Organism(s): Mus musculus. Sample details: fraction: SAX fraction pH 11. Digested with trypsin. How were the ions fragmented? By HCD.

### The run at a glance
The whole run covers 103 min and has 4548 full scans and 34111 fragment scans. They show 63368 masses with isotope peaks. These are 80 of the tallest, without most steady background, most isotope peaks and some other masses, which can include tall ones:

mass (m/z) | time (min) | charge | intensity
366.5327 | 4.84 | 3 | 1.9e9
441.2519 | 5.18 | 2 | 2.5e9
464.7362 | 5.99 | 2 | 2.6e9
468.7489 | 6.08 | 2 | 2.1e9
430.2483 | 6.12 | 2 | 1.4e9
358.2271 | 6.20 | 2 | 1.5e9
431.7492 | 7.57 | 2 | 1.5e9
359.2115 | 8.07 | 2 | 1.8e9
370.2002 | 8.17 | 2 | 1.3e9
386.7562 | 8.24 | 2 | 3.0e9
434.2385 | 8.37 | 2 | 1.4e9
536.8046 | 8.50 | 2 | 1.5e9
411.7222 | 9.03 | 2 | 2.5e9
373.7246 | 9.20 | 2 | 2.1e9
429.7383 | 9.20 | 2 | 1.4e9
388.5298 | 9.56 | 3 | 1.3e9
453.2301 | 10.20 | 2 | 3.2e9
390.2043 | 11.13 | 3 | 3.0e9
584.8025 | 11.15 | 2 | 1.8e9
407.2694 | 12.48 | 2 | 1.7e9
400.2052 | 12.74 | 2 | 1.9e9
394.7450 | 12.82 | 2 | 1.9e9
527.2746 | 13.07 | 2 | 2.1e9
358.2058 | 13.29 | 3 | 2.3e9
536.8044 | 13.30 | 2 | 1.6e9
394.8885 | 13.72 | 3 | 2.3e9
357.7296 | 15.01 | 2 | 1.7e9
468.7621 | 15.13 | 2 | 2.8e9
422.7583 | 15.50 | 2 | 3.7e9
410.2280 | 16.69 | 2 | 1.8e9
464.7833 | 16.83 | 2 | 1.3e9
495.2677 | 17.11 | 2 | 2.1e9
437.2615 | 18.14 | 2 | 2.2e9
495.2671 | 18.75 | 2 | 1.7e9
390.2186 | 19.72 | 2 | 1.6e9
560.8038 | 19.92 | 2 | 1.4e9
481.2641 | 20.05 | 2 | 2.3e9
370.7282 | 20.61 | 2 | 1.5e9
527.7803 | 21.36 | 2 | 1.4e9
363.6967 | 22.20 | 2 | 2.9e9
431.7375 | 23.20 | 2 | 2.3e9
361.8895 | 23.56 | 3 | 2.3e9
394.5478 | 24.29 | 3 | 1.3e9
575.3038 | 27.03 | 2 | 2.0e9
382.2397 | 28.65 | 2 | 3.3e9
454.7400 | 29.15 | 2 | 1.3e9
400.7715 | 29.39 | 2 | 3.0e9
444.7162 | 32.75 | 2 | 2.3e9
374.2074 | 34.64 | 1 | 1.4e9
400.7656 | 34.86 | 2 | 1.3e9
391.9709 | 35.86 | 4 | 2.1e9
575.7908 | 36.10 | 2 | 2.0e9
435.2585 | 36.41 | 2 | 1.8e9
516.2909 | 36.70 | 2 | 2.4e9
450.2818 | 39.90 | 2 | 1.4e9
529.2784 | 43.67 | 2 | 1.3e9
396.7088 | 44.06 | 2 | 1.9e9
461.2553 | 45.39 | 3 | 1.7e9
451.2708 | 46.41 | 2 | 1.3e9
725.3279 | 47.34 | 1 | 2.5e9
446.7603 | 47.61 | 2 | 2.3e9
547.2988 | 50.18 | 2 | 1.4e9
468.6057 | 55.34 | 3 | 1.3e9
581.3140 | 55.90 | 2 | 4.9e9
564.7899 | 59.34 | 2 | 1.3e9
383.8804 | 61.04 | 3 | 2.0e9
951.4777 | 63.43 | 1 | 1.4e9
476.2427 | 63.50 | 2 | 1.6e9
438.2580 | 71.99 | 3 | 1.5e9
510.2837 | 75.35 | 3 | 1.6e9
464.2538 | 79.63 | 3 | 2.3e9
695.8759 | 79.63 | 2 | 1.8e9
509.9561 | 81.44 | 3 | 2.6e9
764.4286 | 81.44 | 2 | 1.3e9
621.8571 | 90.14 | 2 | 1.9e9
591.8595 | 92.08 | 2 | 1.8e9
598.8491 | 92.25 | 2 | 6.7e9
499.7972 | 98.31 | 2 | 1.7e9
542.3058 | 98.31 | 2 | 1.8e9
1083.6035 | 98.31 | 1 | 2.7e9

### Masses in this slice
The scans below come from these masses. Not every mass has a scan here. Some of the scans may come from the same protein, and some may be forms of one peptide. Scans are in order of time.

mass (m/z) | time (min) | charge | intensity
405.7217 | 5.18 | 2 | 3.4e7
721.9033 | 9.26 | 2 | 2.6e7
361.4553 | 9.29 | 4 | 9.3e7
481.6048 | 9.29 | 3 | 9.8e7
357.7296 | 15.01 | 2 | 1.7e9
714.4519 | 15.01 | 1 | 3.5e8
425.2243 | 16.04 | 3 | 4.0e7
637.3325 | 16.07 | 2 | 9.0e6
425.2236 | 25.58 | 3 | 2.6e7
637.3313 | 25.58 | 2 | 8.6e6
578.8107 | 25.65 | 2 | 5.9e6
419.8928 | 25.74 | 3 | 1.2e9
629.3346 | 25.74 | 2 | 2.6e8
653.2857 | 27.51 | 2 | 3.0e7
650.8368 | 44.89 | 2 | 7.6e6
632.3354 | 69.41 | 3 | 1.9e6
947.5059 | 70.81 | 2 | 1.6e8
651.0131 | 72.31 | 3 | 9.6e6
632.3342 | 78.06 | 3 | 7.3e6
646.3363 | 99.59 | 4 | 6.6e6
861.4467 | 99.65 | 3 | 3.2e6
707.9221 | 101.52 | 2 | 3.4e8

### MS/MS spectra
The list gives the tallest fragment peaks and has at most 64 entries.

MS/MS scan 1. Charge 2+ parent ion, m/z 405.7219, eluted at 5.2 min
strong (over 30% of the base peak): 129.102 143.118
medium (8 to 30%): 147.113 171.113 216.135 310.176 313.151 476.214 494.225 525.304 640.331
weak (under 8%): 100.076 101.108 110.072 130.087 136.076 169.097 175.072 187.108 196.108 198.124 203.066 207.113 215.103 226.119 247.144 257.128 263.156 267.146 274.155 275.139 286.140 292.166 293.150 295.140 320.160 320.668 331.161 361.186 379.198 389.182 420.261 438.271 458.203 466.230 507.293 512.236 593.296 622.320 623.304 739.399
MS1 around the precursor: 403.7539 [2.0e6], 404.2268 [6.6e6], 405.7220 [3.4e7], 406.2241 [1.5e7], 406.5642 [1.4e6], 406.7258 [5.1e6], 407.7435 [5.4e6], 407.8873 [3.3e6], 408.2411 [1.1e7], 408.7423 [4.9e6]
Proposed peptide: AVDSKYK
Match probability: 99%
Source protein: Microsomal triglyceride transfer protein large subunit (Mttp, O08601)
Peaks accounted for:
y1	147.113
y2	310.176
y3	438.271
y4	525.304
y4^2	263.156
y5	640.331
y5^2	320.668
y6	739.399
b2	171.113
b3	286.140
y1-18	129.102
y1-17	130.087
y2-18	292.166
y2-17	293.150
y3-18	420.261
y4-18	507.293
y5-18	622.320
y5-17	623.304
a2	143.118
internal DS-28	175.072
internal VD-28	187.108
internal SK-18	198.124
internal DS	203.066
internal VD	215.103
internal SK	216.135
internal DSK-18	313.151
internal DSK	331.161
internal SKY-18	361.186
internal SKY	379.198
internal DSKY	494.225
imm. K	101.108
imm. Y	136.076

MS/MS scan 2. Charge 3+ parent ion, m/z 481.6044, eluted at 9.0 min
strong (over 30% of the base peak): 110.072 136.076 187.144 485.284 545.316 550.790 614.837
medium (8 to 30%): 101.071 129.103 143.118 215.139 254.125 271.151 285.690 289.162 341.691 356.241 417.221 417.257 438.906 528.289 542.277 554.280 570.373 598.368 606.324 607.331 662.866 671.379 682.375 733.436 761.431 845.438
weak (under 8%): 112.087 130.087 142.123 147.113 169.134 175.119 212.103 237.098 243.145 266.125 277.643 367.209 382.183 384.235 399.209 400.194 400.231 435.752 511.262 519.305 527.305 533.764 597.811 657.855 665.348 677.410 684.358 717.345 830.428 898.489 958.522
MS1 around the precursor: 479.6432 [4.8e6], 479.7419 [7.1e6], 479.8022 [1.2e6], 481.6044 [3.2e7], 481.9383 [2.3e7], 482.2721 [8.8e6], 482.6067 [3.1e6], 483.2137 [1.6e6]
Proposed peptide: TLNRIYHQNRK
Match probability: 99%
Source protein: Microsomal triglyceride transfer protein large subunit (Mttp, O08601)
Peaks accounted for:
y1	147.113
y3	417.257
y4	545.316
y5	682.375
y5^2	341.691
y6	845.438
y7	958.522
y9^2	614.837
y10^2	671.379
b2	215.139
b4	485.284
b4^2	243.145
b5	598.368
b6	761.431
b7	898.489
y1-18	129.103
y1-17	130.087
y3-17	400.231
y4-18	527.305
y4-17	528.289
y5-17	665.348
y9-17^2	606.324
y10-17^2	662.866
a2	187.144
a5	570.373
a6	733.436
internal HQ	266.125
internal NR	271.151
internal LNR	384.235
internal QNR	399.209
imm. Q	101.071
imm. H	110.072
imm. R-17	112.087
imm. Y	136.076

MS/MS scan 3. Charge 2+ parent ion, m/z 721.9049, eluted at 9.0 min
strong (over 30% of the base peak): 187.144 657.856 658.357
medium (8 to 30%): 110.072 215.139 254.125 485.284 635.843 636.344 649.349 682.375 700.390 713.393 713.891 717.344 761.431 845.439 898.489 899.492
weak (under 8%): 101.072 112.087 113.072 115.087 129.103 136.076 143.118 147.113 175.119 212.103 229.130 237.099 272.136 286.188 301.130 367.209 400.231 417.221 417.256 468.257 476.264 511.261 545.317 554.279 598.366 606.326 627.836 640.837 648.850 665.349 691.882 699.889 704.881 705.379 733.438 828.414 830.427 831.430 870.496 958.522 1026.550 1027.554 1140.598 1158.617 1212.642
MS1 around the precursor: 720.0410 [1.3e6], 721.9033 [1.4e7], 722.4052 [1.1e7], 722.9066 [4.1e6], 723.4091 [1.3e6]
The same neutral mass as scan 2, in a different charge state and at about the same time. Recurring here: scan 2's b6, b7, y1, y3, y4, y5, y6 and y7.
Proposed peptide: TLNRIYHQNRK
Match probability: 99%
Source protein: Microsomal triglyceride transfer protein large subunit (Mttp, O08601)
Peaks accounted for:
y1	147.113
y3	417.256
y4	545.317
y5	682.375
y6	845.439
y7	958.522
b2	215.139
b4	485.284
b5	598.366
b6	761.431
b7	898.489
b8	1026.550
b9	1140.598
b10^2	648.850
y1-18	129.103
y2-17	286.188
y3-17	400.231
y5-17	665.349
y6-17	828.414
y9-17^2	606.326
b4-17	468.257
a2	187.144
a6	733.438
a7	870.496
p-17^2	713.393
imm. Q	101.072
imm. H	110.072
imm. R-17	112.087
imm. Y	136.076
b7 iso1	899.492
b8 iso1	1027.554

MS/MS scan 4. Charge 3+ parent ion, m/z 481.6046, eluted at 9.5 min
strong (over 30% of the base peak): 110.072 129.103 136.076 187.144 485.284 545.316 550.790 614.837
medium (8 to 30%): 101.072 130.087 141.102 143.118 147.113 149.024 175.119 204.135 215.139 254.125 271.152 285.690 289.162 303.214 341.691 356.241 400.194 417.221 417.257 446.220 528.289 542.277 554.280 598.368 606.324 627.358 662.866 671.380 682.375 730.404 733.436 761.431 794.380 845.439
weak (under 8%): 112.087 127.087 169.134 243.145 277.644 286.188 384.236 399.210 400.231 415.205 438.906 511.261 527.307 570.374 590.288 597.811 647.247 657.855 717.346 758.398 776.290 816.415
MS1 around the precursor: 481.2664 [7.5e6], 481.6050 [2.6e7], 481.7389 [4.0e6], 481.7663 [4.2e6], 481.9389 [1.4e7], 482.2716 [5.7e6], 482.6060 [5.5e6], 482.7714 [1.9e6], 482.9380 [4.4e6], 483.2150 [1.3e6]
Same precursor as scan 2. The peaks in common include scan 2's y1, y3, y4, y5, y5^2, y6, y9^2 and y10^2.
Proposed peptide: TLNRIYHQNRK
Match probability: 99%
Source protein: Microsomal triglyceride transfer protein large subunit (Mttp, O08601)
Peaks accounted for:
y1	147.113
y2	303.214
y3	417.257
y4	545.316
y5	682.375
y5^2	341.691
y6	845.439
y9^2	614.837
y10^2	671.380
b2	215.139
b4	485.284
b4^2	243.145
b5	598.368
b6	761.431
y1-18	129.103
y1-17	130.087
y2-17	286.188
y3-17	400.231
y4-18	527.307
y4-17	528.289
y9-17^2	606.324
y10-17^2	662.866
a2	187.144
a5	570.374
a6	733.436
internal NR	271.152
internal LNR	384.236
internal QNR	399.210
internal IYHQ	542.277
imm. Q	101.072
imm. H	110.072
imm. R-17	112.087
imm. Y	136.076

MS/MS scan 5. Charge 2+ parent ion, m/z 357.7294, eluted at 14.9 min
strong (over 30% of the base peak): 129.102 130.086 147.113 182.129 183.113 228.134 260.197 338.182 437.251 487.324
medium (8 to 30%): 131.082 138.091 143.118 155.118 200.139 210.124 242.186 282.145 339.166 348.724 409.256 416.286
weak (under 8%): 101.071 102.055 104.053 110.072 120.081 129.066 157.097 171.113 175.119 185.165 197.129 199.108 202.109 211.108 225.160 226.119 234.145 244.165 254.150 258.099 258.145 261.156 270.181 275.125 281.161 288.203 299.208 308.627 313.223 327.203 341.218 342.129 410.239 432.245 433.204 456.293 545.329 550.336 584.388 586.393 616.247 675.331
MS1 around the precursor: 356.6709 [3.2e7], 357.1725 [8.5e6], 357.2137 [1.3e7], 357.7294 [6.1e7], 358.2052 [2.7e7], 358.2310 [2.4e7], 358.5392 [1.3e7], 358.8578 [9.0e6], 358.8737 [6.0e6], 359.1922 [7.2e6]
Proposed peptide: QVAGVIK
Match probability: 99%
Source protein: Microsomal triglyceride transfer protein large subunit (Mttp, O08601)
Peaks accounted for:
y1	147.113
y2	260.197
y4	416.286
y5	487.324
y5^2	244.165
y6	586.393
b2	228.134
y1-18	129.102
y1-17	130.086
y2-18	242.186
b2-18	210.124
b2-17	211.108
b3-18	281.161
b3-17	282.145
b4-18	338.182
b4-17	339.166
b5-18	437.251
b6-18	550.336
a1	101.071
a2	200.139
p-18^2	348.724
internal AG	129.066
internal VA-28	143.118
internal GV	157.097
internal VA	171.113
internal GVI	270.181
internal VAGV	327.203
internal AGVI	341.218

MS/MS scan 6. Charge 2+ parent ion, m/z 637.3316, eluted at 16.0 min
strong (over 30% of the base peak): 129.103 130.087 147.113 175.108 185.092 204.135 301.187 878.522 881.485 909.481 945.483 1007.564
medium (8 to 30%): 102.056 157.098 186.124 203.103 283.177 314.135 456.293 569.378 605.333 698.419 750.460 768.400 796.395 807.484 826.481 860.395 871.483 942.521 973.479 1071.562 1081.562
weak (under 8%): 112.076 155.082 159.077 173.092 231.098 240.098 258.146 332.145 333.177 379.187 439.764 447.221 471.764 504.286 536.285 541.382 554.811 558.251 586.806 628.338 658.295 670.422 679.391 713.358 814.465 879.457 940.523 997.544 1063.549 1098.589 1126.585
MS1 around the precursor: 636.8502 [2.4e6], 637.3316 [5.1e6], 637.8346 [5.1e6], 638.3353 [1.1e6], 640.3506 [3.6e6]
Proposed peptide: TTEAGPRM[+15.9949]IPGK
Match probability: 99%
Source protein: Microsomal triglyceride transfer protein large subunit (Mttp, O08601)
Peaks accounted for:
y1	147.113
y2	204.135
y3	301.187
y7	814.465
y8	871.483
y9	942.521
y9^2	471.764
y10	1071.562
y10^2	536.285
y11^2	586.806
b2	203.103
b3	332.145
b7	713.358
b8	860.395
b9	973.479
y1-18	129.103
y1-17	130.087
y2-18	186.124
y3-18	283.177
y7-64	750.460
y8-64	807.484
y9-64	878.522
y9-64^2	439.764
y10-64	1007.564
y10-64^2	504.286
y11-64^2	554.811
b2-18	185.092
b3-18	314.135
b8-64	796.395
b9-64	909.481
b11-64	1063.549
a2	175.108
a9	945.483
p-64^2	605.333
internal GP	155.082
internal TE	231.098
imm. E	102.056

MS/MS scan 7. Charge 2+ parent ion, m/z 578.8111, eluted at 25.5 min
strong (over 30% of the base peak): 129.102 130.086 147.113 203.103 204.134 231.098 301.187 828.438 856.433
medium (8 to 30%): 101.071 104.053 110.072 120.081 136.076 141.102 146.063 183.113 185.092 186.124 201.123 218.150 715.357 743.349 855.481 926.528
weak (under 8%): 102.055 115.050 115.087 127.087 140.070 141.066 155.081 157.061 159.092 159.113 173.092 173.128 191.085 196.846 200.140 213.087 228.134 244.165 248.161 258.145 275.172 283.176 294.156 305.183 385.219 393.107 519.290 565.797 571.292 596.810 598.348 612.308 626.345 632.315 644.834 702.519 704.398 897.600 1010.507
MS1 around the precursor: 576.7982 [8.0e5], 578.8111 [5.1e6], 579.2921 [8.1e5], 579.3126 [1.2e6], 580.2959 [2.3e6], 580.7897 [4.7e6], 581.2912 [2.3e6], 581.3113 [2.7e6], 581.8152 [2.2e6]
Compared with scan 6, this peptide measures about 117.04 Da lighter. Shared peaks include scan 6's y1, y2 and y3. Moved by the same mass: that scan's b8 to 743.349 (b7 here), b9 to 856.433 (b8 here).
Proposed peptide: TEAGPRMIPGK
Match probability: 99%
Source protein: Microsomal triglyceride transfer protein large subunit (Mttp, O08601)
Peaks accounted for:
y1	147.113
y2	204.134
y3	301.187
y8	855.481
y9	926.528
b2	231.098
b6	612.308
b7	743.349
b8	856.433
b10	1010.507
y1-18	129.102
y1-17	130.086
y2-18	186.124
y3-18	283.176
b2-18	213.087
a2	203.103
a7	715.357
a8	828.438
internal GP-28	127.087
internal GP	155.081
imm. E	102.055
imm. M	104.053

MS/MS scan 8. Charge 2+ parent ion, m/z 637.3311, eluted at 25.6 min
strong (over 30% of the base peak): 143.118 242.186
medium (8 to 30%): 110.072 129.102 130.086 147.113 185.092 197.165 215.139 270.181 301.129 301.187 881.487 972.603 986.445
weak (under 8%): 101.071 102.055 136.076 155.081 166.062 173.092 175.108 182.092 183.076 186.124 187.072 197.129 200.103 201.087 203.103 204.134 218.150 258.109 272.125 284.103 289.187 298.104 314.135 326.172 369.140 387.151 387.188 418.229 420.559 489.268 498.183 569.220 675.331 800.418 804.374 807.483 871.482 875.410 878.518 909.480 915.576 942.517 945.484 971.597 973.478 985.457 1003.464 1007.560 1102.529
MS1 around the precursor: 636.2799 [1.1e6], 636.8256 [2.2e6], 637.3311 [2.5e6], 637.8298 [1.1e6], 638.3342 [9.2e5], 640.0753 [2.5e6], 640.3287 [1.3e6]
Same precursor as scan 6, but 10 min later. Shared peaks include scan 6's b2, b9, y1, y2, y3, y8 and y9.
Proposed peptide: TTEAGPRM[+15.9949]IPGK
Match probability: 99%
Source protein: Microsomal triglyceride transfer protein large subunit (Mttp, O08601)
Peaks accounted for:
y1	147.113
y2	204.134
y3	301.187
y8	871.482
y9	942.517
b2	203.103
b9	973.478
y1-18	129.102
y1-17	130.086
y2-18	186.124
y8-64	807.483
y9-64	878.518
y10-64	1007.560
b2-18	185.092
b3-18	314.135
b9-64	909.480
a2	175.108
a9	945.484
imm. E	102.055

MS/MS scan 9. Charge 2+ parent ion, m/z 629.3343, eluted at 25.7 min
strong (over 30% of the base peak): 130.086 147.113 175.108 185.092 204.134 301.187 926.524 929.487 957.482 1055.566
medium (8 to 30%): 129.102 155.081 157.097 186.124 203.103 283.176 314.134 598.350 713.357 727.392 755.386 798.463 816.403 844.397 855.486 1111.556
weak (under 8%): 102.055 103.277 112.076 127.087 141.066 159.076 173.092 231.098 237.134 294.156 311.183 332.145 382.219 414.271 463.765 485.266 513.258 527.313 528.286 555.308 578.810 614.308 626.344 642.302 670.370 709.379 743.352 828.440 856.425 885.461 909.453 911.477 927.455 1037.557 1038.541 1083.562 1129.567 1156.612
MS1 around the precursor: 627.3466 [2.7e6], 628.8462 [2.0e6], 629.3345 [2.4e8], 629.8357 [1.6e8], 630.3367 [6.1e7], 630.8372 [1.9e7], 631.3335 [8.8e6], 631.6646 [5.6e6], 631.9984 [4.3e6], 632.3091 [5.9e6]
Relative to scan 8, the neutral mass is about 15.99 Da lighter. Recurring here: that scan's b2, y1, y2 and y3. Moved by the same mass: scan 8's b9 to 957.482, y8 to 855.486, y9 to 926.524.
Proposed peptide: TTEAGPRMIPGK
Match probability: 99%
Source protein: Microsomal triglyceride transfer protein large subunit (Mttp, O08601)
Peaks accounted for:
y1	147.113
y2	204.134
y3	301.187
y4	414.271
y7	798.463
y8	855.486
y9	926.524
y9^2	463.765
y10	1055.566
y10^2	528.286
y11	1156.612
y11^2	578.810
b2	203.103
b3	332.145
b7	713.357
b8	844.397
b9	957.482
b11	1111.556
y1-18	129.102
y1-17	130.086
y2-18	186.124
y3-18	283.176
y10-18	1037.557
y10-17	1038.541
b2-18	185.092
b3-18	314.134
a2	175.108
a8	816.403
a9	929.487
a11	1083.562
internal GP-28	127.087
internal GP	155.081
internal TE	231.098
internal GPR	311.183
internal AGPR	382.219
imm. E	102.055

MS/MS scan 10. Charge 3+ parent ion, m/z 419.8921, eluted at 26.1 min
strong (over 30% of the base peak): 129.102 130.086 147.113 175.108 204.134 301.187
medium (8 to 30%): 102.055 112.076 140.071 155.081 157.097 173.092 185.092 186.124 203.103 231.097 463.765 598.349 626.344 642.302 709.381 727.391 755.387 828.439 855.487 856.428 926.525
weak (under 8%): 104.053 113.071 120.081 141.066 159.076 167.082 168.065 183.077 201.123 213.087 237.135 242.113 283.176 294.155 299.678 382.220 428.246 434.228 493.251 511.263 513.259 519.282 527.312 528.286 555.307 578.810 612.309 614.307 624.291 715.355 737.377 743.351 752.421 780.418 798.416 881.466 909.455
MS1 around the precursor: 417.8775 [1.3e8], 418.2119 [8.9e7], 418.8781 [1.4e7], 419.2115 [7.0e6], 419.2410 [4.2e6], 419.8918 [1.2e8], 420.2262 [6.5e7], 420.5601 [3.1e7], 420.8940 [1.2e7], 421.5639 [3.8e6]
The same neutral mass as scan 9, in a different charge state and at about the same time. The peaks in common include that scan's y1, y2, y3, y8, y9, y9^2, y10^2 and y11^2.
Proposed peptide: TTEAGPRMIPGK
Match probability: 99%
Source protein: Microsomal triglyceride transfer protein large subunit (Mttp, O08601)
Peaks accounted for:
y1	147.113
y2	204.134
y3	301.187
y8	855.487
y8^2	428.246
y9	926.525
y9^2	463.765
y10^2	528.286
y11^2	578.810
b2	203.103
y1-18	129.102
y1-17	130.086
y2-18	186.124
y3-18	283.176
y10-18^2	519.282
b2-18	185.092
a2	175.108
internal GP	155.081
internal TE-18	213.087
internal TE	231.097
internal AGPR	382.220
imm. E	102.055
imm. M	104.053

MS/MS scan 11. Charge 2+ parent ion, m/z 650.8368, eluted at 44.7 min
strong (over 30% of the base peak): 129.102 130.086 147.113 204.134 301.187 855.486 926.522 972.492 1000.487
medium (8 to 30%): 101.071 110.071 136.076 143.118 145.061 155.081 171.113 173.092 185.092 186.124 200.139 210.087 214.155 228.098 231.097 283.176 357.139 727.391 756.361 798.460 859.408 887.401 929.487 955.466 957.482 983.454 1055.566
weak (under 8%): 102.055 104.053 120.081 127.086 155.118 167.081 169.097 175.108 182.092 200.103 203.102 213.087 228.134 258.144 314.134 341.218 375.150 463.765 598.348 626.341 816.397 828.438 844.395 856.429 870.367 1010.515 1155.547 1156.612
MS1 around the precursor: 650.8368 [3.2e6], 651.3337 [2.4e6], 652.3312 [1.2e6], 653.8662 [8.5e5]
Compared with scan 10, the neutral mass is about 43.00 Da heavier. Shared peaks include scan 10's y1, y2, y3, y8, y9 and y9^2.
Proposed peptide: [+43.0058]-TTEAGPRMIPGK
Match probability: 90%
Source protein: Microsomal triglyceride transfer protein large subunit (Mttp, O08601)
Peaks accounted for:
y1	147.113
y2	204.134
y3	301.187
y7	798.460
y8	855.486
y9	926.522
y9^2	463.765
y10	1055.566
y11	1156.612
b1	145.061
b3	375.150
b7	756.361
b8	887.401
b9	1000.487
y1-18	129.102
y1-17	130.086
y2-18	186.124
y3-18	283.176
b2-18	228.098
b3-18	357.139
b9-17	983.454
a8	859.408
a9	972.492
internal GP-28	127.086
internal GP	155.081
internal TE-28	203.102
internal TE-18	213.087
internal TE	231.097
imm. E	102.055
imm. M	104.053

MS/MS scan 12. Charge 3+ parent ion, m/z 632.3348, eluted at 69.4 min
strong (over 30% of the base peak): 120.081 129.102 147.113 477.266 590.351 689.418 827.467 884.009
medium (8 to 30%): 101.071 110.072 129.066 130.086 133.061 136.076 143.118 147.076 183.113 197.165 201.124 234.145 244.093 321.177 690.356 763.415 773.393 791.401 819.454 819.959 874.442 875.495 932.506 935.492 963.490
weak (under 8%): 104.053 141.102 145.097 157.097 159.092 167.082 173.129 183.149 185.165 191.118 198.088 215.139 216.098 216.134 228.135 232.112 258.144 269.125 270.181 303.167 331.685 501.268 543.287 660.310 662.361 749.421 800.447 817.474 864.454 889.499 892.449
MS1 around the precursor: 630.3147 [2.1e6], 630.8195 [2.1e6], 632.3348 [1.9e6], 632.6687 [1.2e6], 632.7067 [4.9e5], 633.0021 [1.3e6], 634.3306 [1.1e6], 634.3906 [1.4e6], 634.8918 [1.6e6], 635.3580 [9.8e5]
Proposed peptide: IERSGFTTAN[+0.9840]QVLGVSSK
Match probability: 98%
Source protein: Microsomal triglyceride transfer protein large subunit (Mttp, O08601)
Peaks accounted for:
y1	147.113
y2	234.145
y3	321.177
y5	477.266
y6	590.351
y7	689.418
y8	817.474
y9	932.506
b5	543.287
b6	690.356
b7	791.401
b8	892.449
b9	963.490
y1-18	129.102
y1-17	130.086
y2-18	216.134
y3-18	303.167
y8-17	800.447
b3-18^2	191.118
b7-18	773.393
b8-18	874.442
a2	215.139
a6	662.361
a8	864.454
a9	935.492
internal VLG	270.181
imm. Q	101.071
imm. F	120.081

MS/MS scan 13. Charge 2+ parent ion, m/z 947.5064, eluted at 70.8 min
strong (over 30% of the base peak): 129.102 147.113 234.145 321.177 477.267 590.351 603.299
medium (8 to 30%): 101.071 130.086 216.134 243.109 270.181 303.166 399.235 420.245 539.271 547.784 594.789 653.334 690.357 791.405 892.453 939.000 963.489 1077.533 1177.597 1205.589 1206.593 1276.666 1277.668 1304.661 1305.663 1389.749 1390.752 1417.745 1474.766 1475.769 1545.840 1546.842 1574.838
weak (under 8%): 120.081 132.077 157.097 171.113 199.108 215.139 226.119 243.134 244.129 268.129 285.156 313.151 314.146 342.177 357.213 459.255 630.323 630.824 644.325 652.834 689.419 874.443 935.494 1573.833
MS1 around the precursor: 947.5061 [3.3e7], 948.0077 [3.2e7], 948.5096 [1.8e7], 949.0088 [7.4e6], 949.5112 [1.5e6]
Relative to scan 12, the neutral mass is about 0.98 Da lighter. Recurring here: that scan's b8, b9, y1, y2, y3, y5, y6 and y7.
Proposed peptide: IERSGFTTANQVLGVSSK
Match probability: 99%
Source protein: Microsomal triglyceride transfer protein large subunit (Mttp, O08601)
Peaks accounted for:
y1	147.113
y2	234.145
y3	321.177
y4	420.245
y5	477.267
y6	590.351
y7	689.419
b2	243.134
b3	399.235
b6	690.357
b7	791.405
b8	892.453
b9	963.489
b10	1077.533
b10^2	539.271
b11	1205.589
b11^2	603.299
b12	1304.661
b12^2	652.834
b13	1417.745
b14	1474.766
b15	1573.833
y1-18	129.102
y1-17	130.086
y2-18	216.134
y3-18	303.166
y5-18	459.255
b11-17^2	594.789
b12-17^2	644.325
a2	215.139
a9	935.494
a11	1177.597
a12	1276.666
a13	1389.749
a15	1545.840
p-17^2	939.000
internal GV	157.097
internal LG	171.113
internal GVS-18	226.119
internal NQ	243.109
internal GVS	244.129
internal VLG	270.181
internal ANQ	314.146
internal NQV	342.177
internal LGVS	357.213
imm. Q	101.071
imm. F	120.081
b12^2 iso1	653.334
b11 iso1	1206.593
a12 iso1	1277.668
b12 iso1	1305.663
a13 iso1	1390.752
b14 iso1	1475.769
a15 iso1	1546.842

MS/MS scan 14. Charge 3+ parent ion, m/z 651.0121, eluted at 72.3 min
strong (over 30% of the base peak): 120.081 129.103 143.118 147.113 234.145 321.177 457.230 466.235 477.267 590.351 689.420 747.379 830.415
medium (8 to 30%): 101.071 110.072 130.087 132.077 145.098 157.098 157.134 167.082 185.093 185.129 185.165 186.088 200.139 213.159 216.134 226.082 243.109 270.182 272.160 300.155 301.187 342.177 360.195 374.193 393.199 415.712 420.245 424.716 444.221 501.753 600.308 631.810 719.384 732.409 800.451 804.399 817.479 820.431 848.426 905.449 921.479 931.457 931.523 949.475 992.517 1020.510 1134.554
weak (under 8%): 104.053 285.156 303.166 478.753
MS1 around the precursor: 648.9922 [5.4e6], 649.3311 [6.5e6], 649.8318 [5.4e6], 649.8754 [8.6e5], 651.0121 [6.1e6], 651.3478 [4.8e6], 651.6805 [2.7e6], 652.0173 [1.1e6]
Relative to scan 13, this peptide measures about 57.02 Da heavier. Shared peaks include scan 13's y1, y2, y3, y4, y5, y6 and y7. Shifted by that mass: scan 13's b2 to 300.155, b6 to 747.379, b7 to 848.426, b8 to 949.475, b9 to 1020.510.
Proposed peptide: [+57.0215]-IERSGFTTANQVLGVSSK
Match probability: 70%
Other contenders: something unlisted (prob. 30%)
Source protein: Microsomal triglyceride transfer protein large subunit (Mttp, O08601), if the peptide is right
Peaks accounted for:
y1	147.113
y2	234.145
y3	321.177
y4	420.245
y5	477.267
y6	590.351
y7	689.420
y8	817.479
y9	931.523
b2	300.155
b5	600.308
b6	747.379
b6^2	374.193
b7	848.426
b7^2	424.716
b8	949.475
b9	1020.510
b10	1134.554
b11^2	631.810
y1-18	129.103
y1-17	130.087
y2-18	216.134
y3-18	303.166
y8-17	800.451
b7-18	830.415
b7-18^2	415.712
b8-18	931.457
b8-18^2	466.235
b9-18^2	501.753
a1	143.118
a2	272.160
a6	719.384
a7	820.431
a8	921.479
a9	992.517
internal GV	157.098
internal VL-28	185.165
internal AN	186.088
internal VL	213.159
internal NQ	243.109
internal VLG	270.182
internal NQV	342.177
imm. Q	101.071
imm. F	120.081

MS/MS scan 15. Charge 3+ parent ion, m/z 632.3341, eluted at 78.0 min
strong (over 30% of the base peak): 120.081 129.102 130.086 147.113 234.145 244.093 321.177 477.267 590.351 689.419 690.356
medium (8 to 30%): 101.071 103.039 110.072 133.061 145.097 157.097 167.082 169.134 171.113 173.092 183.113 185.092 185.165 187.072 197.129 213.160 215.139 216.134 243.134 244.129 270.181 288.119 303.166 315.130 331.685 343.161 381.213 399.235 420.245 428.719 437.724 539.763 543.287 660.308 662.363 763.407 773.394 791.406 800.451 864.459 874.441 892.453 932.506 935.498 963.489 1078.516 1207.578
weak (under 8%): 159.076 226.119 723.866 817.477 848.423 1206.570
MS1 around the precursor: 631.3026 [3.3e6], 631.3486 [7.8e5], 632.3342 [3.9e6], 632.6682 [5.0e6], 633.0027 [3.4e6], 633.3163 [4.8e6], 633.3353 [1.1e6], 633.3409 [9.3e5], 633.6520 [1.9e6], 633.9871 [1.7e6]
The same precursor as scan 12, but 9 min later. Shared peaks include scan 12's y1, y2, y3, y5, y6, y7, y8 and y9.
Proposed peptide: IERSGFTTAN[+0.9840]QVLGVSSK
Match probability: 99%
Source protein: Microsomal triglyceride transfer protein large subunit (Mttp, O08601)
Peaks accounted for:
y1	147.113
y2	234.145
y3	321.177
y4	420.245
y5	477.267
y6	590.351
y7	689.419
y8	817.477
y9	932.506
b2	243.134
b3	399.235
b5	543.287
b6	690.356
b7	791.406
b8	892.453
b9	963.489
b10	1078.516
b10^2	539.763
b11	1206.570
y1-18	129.102
y1-17	130.086
y2-18	216.134
y3-18	303.166
y8-17	800.451
b7-18	773.394
b8-18	874.441
b8-18^2	437.724
a2	215.139
a6	662.363
a7	763.407
a8	864.459
a9	935.498
internal TA-28	145.097
internal GV	157.097
internal AN[+0.9840]-28	159.076
internal LG	171.113
internal TA	173.092
internal VL-28	185.165
internal AN[+0.9840]	187.072
internal VL	213.160
internal GVS-18	226.119
internal N[+0.9840]Q	244.093
internal GVS	244.129
internal VLG	270.181
internal TAN[+0.9840]	288.119
internal AN[+0.9840]Q	315.130
internal N[+0.9840]QV	343.161
imm. Q	101.071
imm. F	120.081
b11 iso1	1207.578

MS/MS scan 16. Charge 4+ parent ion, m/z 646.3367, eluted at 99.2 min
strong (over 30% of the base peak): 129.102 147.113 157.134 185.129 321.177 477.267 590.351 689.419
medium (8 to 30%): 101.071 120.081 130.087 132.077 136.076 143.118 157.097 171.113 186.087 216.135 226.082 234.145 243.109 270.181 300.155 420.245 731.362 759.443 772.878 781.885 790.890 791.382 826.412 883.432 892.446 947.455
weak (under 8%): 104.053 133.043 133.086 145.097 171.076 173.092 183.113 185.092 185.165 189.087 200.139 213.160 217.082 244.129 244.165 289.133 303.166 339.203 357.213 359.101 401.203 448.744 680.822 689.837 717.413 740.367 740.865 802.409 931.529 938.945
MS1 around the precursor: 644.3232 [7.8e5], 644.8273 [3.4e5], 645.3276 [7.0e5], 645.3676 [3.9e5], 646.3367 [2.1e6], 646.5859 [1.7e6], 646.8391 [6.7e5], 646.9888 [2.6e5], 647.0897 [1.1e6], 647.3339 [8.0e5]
Relative to scan 13, the neutral mass is about 688.32 Da heavier. Recurring here: that scan's y1, y2, y3, y4, y5, y6 and y7. Moved by the same mass, divided by the ion's charge: scan 13's b10^2 to 883.432 (b16^2 here), b11^2 to 947.455 (b17^2 here).
Proposed peptide: ALDTC[+57.0215]KIERSGFTTANQVLGVSSK
Match probability: 99%
Source protein: Microsomal triglyceride transfer protein large subunit (Mttp, O08601)
Peaks accounted for:
y1	147.113
y2	234.145
y3	321.177
y4	420.245
y5	477.267
y6	590.351
y7	689.419
y9	931.529
b2	185.129
b3	300.155
b4	401.203
b7	802.409
b12^2	689.837
b13^2	740.367
b14^2	790.890
b15^2	826.412
b16^2	883.432
b17^2	947.455
y1-18	129.102
y1-17	130.087
y2-18	216.135
y3-18	303.166
b13-18^2	731.362
b14-18^2	781.885
b17-17^2	938.945
a2	157.134
internal LG-28	143.118
internal TA-28	145.097
internal GV	157.097
internal LG	171.113
internal TA	173.092
internal VL-28	185.165
internal AN	186.087
internal DT-28	189.087
internal VL	213.160
internal DT	217.082
internal NQ	243.109
internal GVS	244.129
internal VLG	270.181
internal C[+57.0215]K	289.133
internal LGVS	357.213
imm. Q	101.071
imm. F	120.081
imm. C(cam)	133.043
b13^2 iso1	740.865

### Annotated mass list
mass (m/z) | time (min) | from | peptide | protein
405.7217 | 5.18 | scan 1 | AVDSKYK | Mttp
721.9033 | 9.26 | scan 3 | TLNRIYHQNRK | Mttp
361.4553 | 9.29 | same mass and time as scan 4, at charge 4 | TLNRIYHQNRK | Mttp
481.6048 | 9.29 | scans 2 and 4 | TLNRIYHQNRK | Mttp
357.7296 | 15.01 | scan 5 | QVAGVIK | Mttp
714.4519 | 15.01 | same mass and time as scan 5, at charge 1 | QVAGVIK | Mttp
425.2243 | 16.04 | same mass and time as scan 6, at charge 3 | TTEAGPRM[+15.9949]IPGK | Mttp
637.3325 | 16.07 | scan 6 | TTEAGPRM[+15.9949]IPGK | Mttp
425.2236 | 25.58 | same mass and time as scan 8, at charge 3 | TTEAGPRM[+15.9949]IPGK | Mttp
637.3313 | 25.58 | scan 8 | TTEAGPRM[+15.9949]IPGK | Mttp
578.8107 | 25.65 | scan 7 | TEAGPRMIPGK | Mttp
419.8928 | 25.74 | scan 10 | TTEAGPRMIPGK | Mttp
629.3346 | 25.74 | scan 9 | TTEAGPRMIPGK | Mttp
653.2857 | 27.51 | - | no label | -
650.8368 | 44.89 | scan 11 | [+43.0058]-TTEAGPRMIPGK | Mttp
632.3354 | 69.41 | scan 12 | IERSGFTTAN[+0.9840]QVLGVSSK | Mttp
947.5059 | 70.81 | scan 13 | IERSGFTTANQVLGVSSK | Mttp
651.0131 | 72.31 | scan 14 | [+57.0215]-IERSGFTTANQVLGVSSK (uncertain) | Mttp, if the peptide is right
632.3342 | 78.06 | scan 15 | IERSGFTTAN[+0.9840]QVLGVSSK | Mttp
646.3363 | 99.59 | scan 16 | ALDTC[+57.0215]KIERSGFTTANQVLGVSSK | Mttp
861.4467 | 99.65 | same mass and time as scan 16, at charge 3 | ALDTC[+57.0215]KIERSGFTTANQVLGVSSK | Mttp
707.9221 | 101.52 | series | probably an ethoxylated polymer, in a series with steps of C2H4O | -

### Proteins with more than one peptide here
- Scans 1, 2, 3, 4, 5, 6, 7, 8, 9, 10, 11, 12, 13, 15 and 16: 7 peptides of Microsomal triglyceride transfer protein large subunit (Mttp, O08601). These scans cover residues 190-213, 260-285 and 523-533 of its 894 residues. Scan 14 may belong here too.